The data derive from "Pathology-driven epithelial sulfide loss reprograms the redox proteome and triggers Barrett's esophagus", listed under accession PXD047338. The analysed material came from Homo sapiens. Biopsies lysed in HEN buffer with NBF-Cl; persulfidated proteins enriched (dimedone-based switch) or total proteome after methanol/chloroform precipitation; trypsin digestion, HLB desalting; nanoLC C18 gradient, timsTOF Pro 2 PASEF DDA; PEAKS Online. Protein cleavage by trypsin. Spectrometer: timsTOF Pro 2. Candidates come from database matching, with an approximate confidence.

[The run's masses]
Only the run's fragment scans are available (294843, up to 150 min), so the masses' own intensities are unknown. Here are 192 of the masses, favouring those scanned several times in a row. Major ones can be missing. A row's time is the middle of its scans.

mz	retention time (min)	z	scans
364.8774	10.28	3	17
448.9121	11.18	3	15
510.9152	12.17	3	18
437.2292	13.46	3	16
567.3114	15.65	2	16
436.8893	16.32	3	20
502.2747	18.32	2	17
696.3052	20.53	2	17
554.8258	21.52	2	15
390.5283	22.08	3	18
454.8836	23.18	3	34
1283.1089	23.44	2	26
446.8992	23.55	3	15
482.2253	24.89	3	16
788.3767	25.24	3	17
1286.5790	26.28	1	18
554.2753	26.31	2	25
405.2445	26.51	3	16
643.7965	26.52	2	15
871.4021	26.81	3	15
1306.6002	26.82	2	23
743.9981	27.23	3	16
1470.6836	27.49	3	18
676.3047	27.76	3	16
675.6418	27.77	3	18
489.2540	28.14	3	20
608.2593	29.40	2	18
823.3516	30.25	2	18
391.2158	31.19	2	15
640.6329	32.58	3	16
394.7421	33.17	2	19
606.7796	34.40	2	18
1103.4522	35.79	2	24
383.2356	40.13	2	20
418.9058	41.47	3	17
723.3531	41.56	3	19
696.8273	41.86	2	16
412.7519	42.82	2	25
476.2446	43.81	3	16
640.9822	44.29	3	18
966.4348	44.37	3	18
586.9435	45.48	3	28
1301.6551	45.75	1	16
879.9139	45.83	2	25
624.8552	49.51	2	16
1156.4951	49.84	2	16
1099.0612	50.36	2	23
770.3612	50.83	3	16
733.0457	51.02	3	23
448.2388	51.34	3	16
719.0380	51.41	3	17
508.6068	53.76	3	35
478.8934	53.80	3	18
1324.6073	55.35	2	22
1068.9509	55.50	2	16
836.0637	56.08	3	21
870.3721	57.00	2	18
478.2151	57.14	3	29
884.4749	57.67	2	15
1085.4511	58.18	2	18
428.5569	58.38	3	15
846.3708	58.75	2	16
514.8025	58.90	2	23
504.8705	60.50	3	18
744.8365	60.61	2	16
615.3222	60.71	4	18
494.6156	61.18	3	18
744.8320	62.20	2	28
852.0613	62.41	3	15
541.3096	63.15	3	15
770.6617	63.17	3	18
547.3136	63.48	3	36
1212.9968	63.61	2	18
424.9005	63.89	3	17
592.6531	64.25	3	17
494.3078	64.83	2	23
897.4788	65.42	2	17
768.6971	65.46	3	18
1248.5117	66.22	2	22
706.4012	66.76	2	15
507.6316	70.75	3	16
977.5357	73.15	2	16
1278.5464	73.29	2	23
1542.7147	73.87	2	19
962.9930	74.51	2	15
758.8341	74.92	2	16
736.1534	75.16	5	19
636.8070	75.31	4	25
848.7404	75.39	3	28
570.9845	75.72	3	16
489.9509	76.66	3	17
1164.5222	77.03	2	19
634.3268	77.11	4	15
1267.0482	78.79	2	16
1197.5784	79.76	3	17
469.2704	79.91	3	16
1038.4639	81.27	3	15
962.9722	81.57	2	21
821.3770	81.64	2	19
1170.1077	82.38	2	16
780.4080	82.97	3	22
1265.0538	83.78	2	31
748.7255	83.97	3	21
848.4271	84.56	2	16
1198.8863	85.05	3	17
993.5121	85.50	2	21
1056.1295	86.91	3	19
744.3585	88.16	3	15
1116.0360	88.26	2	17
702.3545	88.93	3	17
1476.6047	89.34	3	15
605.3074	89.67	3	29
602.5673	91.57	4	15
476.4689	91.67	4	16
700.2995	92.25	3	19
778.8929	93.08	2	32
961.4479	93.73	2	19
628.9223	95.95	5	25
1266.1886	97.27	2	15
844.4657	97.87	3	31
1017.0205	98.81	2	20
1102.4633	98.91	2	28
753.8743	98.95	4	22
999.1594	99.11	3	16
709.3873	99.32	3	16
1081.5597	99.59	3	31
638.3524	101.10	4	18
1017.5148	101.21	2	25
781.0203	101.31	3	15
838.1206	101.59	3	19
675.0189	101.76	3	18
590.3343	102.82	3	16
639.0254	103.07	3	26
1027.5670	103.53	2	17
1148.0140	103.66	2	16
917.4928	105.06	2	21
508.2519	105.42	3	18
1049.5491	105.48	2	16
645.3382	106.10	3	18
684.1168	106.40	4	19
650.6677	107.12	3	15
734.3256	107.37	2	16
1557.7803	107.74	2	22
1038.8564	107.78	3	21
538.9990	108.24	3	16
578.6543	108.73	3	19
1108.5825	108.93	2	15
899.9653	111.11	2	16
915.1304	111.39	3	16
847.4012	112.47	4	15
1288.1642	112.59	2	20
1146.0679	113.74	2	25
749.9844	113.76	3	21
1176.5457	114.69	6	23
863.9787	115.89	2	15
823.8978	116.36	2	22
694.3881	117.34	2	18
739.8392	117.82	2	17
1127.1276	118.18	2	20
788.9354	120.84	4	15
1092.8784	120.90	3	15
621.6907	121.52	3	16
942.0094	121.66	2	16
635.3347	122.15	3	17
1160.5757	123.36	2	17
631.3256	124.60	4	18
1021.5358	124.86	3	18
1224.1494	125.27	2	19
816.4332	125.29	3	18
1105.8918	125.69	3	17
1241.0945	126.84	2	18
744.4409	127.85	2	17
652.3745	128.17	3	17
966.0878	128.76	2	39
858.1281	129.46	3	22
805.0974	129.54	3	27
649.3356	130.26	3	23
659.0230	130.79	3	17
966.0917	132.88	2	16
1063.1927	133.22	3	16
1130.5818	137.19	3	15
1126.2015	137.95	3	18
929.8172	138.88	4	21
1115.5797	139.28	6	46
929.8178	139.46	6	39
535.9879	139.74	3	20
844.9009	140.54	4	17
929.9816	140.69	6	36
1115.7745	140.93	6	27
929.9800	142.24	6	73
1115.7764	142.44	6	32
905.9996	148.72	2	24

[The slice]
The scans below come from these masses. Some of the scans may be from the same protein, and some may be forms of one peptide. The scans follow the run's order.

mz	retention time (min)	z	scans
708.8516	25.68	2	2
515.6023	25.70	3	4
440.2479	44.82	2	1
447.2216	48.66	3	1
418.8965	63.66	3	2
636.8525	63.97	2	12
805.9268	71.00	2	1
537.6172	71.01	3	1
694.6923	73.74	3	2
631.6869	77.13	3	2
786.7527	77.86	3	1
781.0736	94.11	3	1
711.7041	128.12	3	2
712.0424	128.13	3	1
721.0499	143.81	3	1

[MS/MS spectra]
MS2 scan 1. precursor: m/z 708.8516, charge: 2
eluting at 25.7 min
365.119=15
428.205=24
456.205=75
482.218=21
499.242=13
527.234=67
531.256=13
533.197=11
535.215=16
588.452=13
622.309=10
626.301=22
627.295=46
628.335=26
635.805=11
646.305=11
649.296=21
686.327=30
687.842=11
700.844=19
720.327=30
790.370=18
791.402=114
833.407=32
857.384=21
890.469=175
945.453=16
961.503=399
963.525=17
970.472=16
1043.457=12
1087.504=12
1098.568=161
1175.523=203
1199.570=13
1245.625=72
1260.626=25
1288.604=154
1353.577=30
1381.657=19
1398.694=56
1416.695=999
Ranked matches: no peptide assigned

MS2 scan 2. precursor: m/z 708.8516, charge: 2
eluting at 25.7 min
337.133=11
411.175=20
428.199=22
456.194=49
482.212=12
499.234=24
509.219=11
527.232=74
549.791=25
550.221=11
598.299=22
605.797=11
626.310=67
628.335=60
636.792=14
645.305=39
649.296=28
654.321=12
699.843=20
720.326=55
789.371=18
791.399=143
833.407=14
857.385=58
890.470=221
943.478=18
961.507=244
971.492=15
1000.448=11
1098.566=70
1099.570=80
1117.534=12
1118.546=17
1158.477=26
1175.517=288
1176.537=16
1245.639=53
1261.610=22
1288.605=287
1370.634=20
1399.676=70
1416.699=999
Ranked matches: not identified

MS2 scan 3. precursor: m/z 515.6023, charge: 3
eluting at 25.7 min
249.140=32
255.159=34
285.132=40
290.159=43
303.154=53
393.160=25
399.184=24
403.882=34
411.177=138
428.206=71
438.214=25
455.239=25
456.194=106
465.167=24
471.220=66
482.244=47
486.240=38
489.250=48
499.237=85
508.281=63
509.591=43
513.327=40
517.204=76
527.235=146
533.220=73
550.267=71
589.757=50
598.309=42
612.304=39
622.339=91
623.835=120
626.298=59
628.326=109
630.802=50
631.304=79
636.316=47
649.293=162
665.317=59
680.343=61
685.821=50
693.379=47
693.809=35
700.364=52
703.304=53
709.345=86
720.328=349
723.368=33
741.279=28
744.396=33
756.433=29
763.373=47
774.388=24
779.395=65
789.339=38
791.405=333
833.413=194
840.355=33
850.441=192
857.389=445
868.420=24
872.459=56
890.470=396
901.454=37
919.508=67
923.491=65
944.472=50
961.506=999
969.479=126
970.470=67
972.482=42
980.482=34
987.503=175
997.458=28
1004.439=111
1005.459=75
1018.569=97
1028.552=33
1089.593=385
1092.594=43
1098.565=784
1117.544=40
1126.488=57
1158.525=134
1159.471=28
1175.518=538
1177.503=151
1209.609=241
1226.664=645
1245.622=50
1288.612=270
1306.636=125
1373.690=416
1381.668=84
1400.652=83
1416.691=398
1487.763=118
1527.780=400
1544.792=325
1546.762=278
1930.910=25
Ranked matches: no peptide assigned

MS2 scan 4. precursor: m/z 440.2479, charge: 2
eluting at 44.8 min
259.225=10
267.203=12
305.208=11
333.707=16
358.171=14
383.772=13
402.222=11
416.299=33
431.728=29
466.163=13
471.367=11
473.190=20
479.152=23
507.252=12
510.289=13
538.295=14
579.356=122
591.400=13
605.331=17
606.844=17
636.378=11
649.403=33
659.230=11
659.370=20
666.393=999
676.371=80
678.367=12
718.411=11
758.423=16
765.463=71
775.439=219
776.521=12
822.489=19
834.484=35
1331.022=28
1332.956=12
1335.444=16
Ranked matches: unidentified

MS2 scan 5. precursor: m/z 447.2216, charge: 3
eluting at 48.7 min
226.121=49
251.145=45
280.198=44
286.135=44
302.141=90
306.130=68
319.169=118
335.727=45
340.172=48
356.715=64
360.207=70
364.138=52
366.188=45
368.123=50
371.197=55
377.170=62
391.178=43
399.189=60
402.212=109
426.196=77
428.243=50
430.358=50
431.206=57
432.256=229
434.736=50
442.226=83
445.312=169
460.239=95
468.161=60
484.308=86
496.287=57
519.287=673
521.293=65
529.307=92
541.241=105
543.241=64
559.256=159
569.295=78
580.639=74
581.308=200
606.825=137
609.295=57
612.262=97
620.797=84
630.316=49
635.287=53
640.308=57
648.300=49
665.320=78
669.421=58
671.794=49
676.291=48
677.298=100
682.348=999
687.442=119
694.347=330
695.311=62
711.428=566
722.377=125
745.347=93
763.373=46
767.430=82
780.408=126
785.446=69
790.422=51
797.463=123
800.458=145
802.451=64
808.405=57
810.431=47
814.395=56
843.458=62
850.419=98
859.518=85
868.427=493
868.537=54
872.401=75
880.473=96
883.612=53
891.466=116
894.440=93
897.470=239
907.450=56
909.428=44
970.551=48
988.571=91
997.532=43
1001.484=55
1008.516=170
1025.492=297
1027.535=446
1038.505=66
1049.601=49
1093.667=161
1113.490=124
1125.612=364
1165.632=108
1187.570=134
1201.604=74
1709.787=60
Ranked matches:
  VEDKWYSLSGR, very high
Protein: Toll-interacting protein (TOLLIP, Q9H0E2)
Identified fragments: 251.145 y5-H2O++ | 302.141 y3-NH3 | 319.169 y3 | 432.256 y4 | 519.287 y5 | 620.797 y10++ | 640.308 b5-H2O | 665.320 y6-NH3 | 682.348 y6 | 850.419 y7-H2O | 868.427 y7

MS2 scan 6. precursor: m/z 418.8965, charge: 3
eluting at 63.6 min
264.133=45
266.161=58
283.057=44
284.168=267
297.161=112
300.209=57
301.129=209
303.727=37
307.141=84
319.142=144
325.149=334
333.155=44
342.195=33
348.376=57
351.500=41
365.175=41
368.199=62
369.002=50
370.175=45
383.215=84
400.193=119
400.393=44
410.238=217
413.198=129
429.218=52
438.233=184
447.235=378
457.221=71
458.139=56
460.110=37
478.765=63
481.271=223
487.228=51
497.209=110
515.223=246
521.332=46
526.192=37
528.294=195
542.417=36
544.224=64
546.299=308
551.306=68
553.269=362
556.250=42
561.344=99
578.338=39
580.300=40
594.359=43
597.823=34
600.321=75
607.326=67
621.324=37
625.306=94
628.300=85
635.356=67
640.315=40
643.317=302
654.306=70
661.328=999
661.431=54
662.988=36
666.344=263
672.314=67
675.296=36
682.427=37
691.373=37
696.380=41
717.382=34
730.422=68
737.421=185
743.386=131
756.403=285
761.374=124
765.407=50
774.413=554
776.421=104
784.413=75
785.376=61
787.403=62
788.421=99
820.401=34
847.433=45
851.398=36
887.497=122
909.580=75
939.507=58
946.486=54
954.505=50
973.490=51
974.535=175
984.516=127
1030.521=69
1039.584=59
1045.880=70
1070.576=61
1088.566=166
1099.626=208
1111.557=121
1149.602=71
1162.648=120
Ranked matches: unidentified

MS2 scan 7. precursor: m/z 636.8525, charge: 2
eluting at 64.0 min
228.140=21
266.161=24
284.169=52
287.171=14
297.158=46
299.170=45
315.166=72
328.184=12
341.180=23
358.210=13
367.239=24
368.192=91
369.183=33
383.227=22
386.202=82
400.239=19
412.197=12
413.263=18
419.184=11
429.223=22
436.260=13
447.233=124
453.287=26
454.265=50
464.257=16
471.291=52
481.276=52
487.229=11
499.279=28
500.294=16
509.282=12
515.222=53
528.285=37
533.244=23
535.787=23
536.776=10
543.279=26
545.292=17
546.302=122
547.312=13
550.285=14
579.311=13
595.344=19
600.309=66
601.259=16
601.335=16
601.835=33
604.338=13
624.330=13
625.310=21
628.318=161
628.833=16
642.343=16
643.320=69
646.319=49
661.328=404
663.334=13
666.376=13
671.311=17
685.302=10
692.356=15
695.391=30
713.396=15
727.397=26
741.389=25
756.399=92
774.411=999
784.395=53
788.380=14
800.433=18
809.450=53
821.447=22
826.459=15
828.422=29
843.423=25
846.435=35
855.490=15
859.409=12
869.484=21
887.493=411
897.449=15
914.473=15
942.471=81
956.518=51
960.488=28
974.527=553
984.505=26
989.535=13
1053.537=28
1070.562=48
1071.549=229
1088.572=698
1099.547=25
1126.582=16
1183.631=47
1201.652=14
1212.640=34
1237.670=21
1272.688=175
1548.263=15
Ranked matches:
  ALNSIIDVYHK, very high
Protein: Protein S100-A8 (S100A8, P05109)
Identified fragments: 266.161 y2-H2O | 284.169 y2 | 299.170 b3 | 315.166 internal-LNS | 328.184 internal-IDV | 358.210 a4 | 368.192 b4-H2O | 386.202 b4 | 429.223 y3-H2O | 447.233 y3 | 471.291 a5 | 481.276 b5-H2O | 499.279 b5 | 515.222 internal-DVYH | 535.787 y9-H2O++ | 546.302 y4 | 595.344 b6-NH3 | 601.335 y10++ | 643.320 y5-H2O | 661.328 y5 | 727.397 b7 | 756.399 y6-H2O | 774.411 y6 | 826.459 b8 | 869.484 y7-H2O | 887.493 y7 | 956.518 y8-H2O | 974.527 y8 | 989.535 b9 | 1070.562 y9-H2O | 1071.549 y9-NH3 | 1088.572 y9 | 1126.582 b10 | 1183.631 y10-H2O | 1201.652 y10 | 1272.688 prec

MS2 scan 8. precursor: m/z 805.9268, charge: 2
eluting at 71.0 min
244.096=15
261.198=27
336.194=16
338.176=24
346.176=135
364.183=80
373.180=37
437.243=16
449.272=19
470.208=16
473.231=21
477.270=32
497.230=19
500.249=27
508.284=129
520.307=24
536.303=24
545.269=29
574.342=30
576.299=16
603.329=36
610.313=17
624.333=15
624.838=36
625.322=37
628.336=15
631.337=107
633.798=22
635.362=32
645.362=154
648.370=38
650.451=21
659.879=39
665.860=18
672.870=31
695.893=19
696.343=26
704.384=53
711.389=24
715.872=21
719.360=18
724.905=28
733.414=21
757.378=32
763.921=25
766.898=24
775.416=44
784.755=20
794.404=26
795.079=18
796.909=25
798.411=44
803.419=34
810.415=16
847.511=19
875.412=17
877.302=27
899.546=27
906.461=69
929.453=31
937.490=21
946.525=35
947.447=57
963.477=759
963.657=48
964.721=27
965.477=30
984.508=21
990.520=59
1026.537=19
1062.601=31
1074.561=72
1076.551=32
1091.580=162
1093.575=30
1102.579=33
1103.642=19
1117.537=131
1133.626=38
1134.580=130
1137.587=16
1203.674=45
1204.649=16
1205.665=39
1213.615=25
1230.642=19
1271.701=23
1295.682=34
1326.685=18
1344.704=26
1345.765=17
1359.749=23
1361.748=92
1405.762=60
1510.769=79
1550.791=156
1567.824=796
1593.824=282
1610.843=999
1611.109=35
Ranked matches:
  YSLIK[+43.0058]GNFHAVYR, high
Protein: Protein S100-A8 (S100A8, P05109)
Identified fragments: 336.194 a3 | 338.176 y2 | 346.176 b3-H2O | 364.183 b3 | 437.243 y3 | 449.272 a4 | 477.270 b4 | 508.284 y4 | 624.333 y10++ | 628.336 b11-H2O++ | 631.337 b5-NH3 | 648.370 b5 | 715.872 y12-NH3++ | 796.909 prec-H2O++ | 906.461 y7 | 963.477 y8 | 1117.537 y9-NH3 | 1134.580 y9 | 1230.642 y10-NH3 | 1610.843 prec

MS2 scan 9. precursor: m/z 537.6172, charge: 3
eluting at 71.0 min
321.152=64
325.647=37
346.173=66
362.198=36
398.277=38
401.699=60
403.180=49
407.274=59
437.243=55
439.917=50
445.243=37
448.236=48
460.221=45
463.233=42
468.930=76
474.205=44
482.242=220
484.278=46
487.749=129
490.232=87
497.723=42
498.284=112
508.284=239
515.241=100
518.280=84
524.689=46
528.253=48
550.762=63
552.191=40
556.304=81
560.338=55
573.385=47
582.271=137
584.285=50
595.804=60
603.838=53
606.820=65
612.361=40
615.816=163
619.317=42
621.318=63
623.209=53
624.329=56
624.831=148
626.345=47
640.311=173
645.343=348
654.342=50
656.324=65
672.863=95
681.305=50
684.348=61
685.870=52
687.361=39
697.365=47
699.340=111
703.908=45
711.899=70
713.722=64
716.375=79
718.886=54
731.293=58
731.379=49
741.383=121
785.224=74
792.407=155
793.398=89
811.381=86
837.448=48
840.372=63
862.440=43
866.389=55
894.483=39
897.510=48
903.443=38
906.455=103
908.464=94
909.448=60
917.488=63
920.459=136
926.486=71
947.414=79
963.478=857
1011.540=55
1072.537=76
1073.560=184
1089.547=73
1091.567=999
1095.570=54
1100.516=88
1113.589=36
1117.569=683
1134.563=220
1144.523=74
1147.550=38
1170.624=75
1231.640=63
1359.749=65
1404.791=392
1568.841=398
The same neutral mass as scan 8, at another charge and at about the same time. Recurring here: scan 8's y3, y4, y7, y8, y9 and y10++.
Ranked matches:
  YSLIK[+43.0058]GNFHAVYR, high
Protein: Protein S100-A8 (S100A8, P05109)
Identified fragments: 321.152 y2-NH3 | 346.173 b3-H2O | 401.699 b7-NH3++ | 437.243 y3 | 482.242 y8++ | 508.284 y4 | 615.816 y10-NH3++ | 624.329 y10++ | 645.343 y5 | 792.407 y6 | 906.455 y7 | 963.478 y8 | 1117.569 y9-NH3 | 1134.563 y9

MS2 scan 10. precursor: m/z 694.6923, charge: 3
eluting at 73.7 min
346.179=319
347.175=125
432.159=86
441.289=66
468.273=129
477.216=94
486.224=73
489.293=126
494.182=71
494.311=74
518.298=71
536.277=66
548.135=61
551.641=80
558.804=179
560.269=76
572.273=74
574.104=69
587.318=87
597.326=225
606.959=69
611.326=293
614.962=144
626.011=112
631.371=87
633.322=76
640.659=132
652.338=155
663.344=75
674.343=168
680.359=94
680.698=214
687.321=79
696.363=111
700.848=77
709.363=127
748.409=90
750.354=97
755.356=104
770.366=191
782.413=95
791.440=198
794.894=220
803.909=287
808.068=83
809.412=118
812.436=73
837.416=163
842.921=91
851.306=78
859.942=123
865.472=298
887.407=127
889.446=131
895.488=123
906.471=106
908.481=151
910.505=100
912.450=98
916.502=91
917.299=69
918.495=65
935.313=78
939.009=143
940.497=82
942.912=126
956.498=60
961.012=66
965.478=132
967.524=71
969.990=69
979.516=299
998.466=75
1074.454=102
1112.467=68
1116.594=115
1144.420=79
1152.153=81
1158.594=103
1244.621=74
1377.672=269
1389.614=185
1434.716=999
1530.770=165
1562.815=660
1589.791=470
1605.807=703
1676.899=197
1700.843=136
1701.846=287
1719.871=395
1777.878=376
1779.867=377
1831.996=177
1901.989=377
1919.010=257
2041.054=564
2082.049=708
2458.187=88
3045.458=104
Relative to scan 8, this peptide measures about 471.22 Da heavier. Shifted by that mass, divided by the ion's charge: that scan's y4 to 979.516 (y8 here), y7 to 1377.672 (y11 here), y8 to 1434.716 (y12 here), y9 to 1605.807 (y13 here), y10++ to 859.942 (y14++ here).
Ranked matches:
  YSLIK[+43.0058]GNFHAVYRDDLK, high
Protein: Protein S100-A8 (S100A8, P05109)
Identified fragments: 346.179 b3-H2O | 558.804 y9++ | 611.326 y15+++ | 794.894 y13-NH3++ | 809.412 y6 | 859.942 y14++ | 908.481 y7 | 916.502 y15++ | 979.516 y8 | 1116.594 y9 | 1377.672 y11 | 1434.716 y12 | 1605.807 y13 | 1701.846 y14-NH3 | 1831.996 y15 | 1901.989 y16-NH3 | 1919.010 y16

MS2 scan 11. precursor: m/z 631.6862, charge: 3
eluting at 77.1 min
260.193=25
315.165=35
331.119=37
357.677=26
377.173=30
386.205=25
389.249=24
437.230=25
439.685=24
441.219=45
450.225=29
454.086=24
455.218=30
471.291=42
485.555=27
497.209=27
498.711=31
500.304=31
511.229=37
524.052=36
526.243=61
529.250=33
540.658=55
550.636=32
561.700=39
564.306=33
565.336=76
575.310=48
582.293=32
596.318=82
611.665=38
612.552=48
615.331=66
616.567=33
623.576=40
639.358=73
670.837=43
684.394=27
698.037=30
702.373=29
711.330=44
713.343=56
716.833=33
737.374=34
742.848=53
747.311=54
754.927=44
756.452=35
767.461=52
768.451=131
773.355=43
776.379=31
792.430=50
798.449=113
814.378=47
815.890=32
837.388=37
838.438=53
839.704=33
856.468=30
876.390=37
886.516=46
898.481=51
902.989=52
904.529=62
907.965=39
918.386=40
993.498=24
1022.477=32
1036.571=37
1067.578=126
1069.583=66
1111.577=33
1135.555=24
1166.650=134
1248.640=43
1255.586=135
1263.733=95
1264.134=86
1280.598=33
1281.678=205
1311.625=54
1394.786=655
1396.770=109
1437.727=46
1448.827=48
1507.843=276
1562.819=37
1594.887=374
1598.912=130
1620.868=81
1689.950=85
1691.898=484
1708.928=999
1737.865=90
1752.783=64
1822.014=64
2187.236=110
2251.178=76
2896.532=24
Ranked matches: unassigned

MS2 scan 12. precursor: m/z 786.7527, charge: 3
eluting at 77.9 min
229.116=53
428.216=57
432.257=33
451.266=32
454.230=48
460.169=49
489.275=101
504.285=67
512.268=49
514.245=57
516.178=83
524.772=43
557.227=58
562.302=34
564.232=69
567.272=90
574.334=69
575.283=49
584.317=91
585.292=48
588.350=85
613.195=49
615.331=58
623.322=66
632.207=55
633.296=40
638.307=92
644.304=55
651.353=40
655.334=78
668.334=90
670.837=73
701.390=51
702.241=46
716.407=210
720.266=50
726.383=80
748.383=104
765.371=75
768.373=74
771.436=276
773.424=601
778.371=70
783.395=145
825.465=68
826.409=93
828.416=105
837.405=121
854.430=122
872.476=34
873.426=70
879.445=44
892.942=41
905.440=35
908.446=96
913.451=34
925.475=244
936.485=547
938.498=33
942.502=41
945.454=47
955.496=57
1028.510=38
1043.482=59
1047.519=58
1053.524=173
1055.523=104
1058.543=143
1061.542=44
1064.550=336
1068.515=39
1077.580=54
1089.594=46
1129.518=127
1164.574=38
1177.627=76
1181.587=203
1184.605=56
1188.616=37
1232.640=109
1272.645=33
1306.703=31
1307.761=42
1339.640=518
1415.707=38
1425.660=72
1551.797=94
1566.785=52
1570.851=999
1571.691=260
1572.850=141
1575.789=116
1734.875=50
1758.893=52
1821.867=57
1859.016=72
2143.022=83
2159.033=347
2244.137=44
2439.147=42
Ranked matches:
  QVQLDAQAAQQLQYGGAVGTVGR, high
Protein: Toll-interacting protein (TOLLIP, Q9H0E2)
Identified fragments: 432.257 y4 | 451.266 b4-H2O | 489.275 y5 | 567.272 b5-NH3 | 588.350 y6 | 638.307 b6-NH3 | 655.334 b6 | 716.407 y8 | 773.424 y9 | 783.395 b7 | 837.405 b8-NH3 | 854.430 b8 | 879.445 y18-NH3++ | 908.446 b9-NH3 | 925.475 b9 | 936.485 y10 | 1047.519 y11-NH3 | 1053.524 b10 | 1064.550 y11 | 1164.574 b11-NH3 | 1177.627 y12 | 1181.587 b11

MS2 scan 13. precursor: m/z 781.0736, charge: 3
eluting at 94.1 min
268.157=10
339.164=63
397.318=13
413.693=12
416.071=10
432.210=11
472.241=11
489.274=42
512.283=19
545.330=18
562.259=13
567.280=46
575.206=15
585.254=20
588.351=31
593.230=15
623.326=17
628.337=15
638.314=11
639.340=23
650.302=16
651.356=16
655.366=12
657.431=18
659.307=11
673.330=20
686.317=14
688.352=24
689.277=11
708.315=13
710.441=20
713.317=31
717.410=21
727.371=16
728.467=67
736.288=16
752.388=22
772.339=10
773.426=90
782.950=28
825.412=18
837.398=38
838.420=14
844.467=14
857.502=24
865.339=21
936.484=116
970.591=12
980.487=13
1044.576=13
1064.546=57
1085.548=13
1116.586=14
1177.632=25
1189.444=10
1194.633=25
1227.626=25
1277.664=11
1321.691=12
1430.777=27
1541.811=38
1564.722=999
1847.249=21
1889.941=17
Compared with scan 12, the neutral mass is about 17.04 Da lighter. Recurring here: scan 12's y5, y6, y9, y10, y11 and y12. Shifted by that mass: scan 12's b8 to 837.398.
Ranked matches:
  [-17.0265]-QVQLDAQAAQQLQYGGAVGTVGR, very high
Protein: Toll-interacting protein (TOLLIP, Q9H0E2)
Identified fragments: 339.164 b3 | 489.274 y5 | 567.280 b5 | 588.351 y6 | 638.314 b6 | 773.426 y9 | 837.398 b8 | 936.484 y10 | 1064.546 y11 | 1177.632 y12 | 1277.664 b12 | 1889.941 y19
Probably mixed in: ENAYDLEANLAVLK/2 at m/z 781.90, with 657.431 y6 | 728.467 y7 | 857.502 y8 | 970.591 y9

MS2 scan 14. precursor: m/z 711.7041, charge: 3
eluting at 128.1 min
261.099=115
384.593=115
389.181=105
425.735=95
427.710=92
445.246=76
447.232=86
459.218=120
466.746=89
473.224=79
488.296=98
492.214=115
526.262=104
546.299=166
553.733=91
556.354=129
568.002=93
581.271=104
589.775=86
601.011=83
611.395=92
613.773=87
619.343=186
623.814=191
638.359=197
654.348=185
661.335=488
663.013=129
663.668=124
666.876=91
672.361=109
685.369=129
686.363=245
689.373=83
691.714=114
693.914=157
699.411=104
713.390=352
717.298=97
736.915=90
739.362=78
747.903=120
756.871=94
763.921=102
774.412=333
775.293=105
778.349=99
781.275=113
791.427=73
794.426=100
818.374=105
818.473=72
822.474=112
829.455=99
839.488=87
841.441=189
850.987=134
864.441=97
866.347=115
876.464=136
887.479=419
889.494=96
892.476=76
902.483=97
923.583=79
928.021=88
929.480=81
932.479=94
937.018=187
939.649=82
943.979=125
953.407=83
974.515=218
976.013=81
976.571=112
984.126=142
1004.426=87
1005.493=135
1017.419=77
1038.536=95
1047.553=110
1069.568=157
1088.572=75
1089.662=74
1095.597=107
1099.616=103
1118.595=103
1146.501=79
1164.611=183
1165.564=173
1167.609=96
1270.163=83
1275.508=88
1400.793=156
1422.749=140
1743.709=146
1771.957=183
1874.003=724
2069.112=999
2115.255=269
Compared with scan 7, the neutral mass is about 860.40 Da heavier. The peaks in common include scan 7's y3, y4, y5, y6, y8 and y9.
Ranked matches:
  M[+15.9949]LTELEKALNSIIDVYHK, high
Protein: Protein S100-A8 (S100A8, P05109)
Identified fragments: 447.232 y3 | 466.746 b8++ | 546.299 y4 | 623.814 b11++ | 661.335 y5 | 736.915 b13++ | 774.412 y6 | 794.426 b14++ | 932.479 b8 | 937.018 y16++ | 974.515 y8 | 1088.572 y9 | 1400.793 y12 | 1771.957 y15

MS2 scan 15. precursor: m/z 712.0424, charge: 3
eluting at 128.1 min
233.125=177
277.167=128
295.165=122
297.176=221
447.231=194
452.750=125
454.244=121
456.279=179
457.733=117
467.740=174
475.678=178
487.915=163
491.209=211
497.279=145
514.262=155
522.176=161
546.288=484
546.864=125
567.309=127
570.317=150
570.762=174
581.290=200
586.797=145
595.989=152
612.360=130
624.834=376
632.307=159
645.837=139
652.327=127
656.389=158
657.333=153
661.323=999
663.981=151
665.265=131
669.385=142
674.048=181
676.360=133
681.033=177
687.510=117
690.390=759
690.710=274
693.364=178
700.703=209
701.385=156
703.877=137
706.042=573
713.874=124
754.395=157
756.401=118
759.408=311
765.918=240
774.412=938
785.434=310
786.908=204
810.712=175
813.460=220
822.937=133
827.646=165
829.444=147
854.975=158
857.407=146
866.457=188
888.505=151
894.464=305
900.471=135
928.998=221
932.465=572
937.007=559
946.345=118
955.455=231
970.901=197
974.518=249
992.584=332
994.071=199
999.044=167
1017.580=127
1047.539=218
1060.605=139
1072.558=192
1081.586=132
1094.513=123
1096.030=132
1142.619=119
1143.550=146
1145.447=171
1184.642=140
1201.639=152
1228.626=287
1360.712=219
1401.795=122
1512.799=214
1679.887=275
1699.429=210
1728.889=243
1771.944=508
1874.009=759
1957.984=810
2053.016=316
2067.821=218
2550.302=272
Ranked matches:
  M[+15.9949]LTELEKALNSIIDVYHK selected as M+1, moderate
  M[+15.9949]LTELEKALN[+0.9840]SIIDVYHK, very low
Either deamidation, or the instrument picked a heavier isotope.
Protein: Protein S100-A8 (S100A8, P05109)
Identified fragments, assuming the first: 233.125 a2 | 447.231 y3 | 457.733 b8-H2O++ | 491.209 b4 | 546.288 y4 | 661.323 y5 | 706.042 prec-NH3+++ | 756.401 y6-H2O | 774.412 y6 | 932.465 b8 | 937.007 y16++ | 974.518 y8 | 1201.639 y10 | 1228.626 b11-H2O | 1512.799 y13-NH3 | 1771.944 y15

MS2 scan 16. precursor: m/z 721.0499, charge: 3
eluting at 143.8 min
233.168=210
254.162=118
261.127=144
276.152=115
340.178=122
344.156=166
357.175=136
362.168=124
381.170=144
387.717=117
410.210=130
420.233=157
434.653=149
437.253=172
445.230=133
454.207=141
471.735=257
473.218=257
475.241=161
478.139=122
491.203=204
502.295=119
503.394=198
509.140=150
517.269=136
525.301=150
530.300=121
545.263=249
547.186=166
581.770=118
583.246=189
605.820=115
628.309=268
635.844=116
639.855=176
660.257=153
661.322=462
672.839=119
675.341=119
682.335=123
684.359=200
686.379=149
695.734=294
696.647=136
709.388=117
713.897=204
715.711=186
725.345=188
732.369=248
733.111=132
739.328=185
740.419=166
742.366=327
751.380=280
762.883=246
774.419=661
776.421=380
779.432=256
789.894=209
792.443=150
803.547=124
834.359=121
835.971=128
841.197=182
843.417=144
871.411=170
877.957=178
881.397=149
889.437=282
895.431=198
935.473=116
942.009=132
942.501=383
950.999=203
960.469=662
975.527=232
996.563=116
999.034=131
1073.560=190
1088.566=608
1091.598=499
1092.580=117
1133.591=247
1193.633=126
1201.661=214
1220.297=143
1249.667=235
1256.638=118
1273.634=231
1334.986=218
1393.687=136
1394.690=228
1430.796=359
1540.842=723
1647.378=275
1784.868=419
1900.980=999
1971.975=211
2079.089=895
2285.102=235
Against scan 14, this peptide measures about 28.04 Da heavier. The peaks in common include that scan's y5, y6 and y9.
Ranked matches:
  M[+15.9949]LTELEK[+27.9949]ALNSIIDVYHK, high
Protein: Protein S100-A8 (S100A8, P05109)
Identified fragments: 261.127 b2 | 357.175 internal-EK[+27.9949]A | 362.168 b3 | 387.717 y6++ | 471.735 b8-H2O++ | 661.322 y5 | 774.419 y6 | 779.432 y13++ | 835.971 y14++ | 871.411 b7-H2O | 889.437 b7 | 942.009 y16-H2O++ | 942.501 y16-NH3++ | 950.999 y16++ | 960.469 b8 | 999.034 y17-NH3++ | 1073.560 b9 | 1088.566 y9 | 1201.661 y10 | 1256.638 b11-H2O | 1900.980 y16

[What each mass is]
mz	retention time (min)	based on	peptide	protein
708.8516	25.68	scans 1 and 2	unlabelled	-
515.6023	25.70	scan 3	unlabelled	-
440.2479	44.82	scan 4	unlabelled	-
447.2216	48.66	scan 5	VEDKWYSLSGR	TOLLIP
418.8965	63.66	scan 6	unlabelled	-
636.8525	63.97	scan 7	ALNSIIDVYHK	S100A8
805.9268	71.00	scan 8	YSLIK[+43.0058]GNFHAVYR	S100A8
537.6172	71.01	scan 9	YSLIK[+43.0058]GNFHAVYR	S100A8
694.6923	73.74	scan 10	YSLIK[+43.0058]GNFHAVYRDDLK	S100A8
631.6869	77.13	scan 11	unlabelled	-
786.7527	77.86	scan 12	QVQLDAQAAQQLQYGGAVGTVGR	TOLLIP
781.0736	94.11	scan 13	[-17.0265]-QVQLDAQAAQQLQYGGAVGTVGR	TOLLIP
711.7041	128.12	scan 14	M[+15.9949]LTELEKALNSIIDVYHK	S100A8
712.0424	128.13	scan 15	M[+15.9949]LTELEKALNSIIDVYHK selected as M+1 (uncertain)	S100A8
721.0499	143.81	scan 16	M[+15.9949]LTELEK[+27.9949]ALNSIIDVYHK	S100A8

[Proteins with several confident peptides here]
- Scans 5, 12 and 13: 2 peptides of Toll-interacting protein (TOLLIP, Q9H0E2). These scans cover residues 32-54 and 147-157 of its 274 residues.
- Scans 7, 8, 9, 10, 14, 15 and 16: 4 peptides of Protein S100-A8 (S100A8, P05109). These scans cover residues 1-35 of its 93 residues.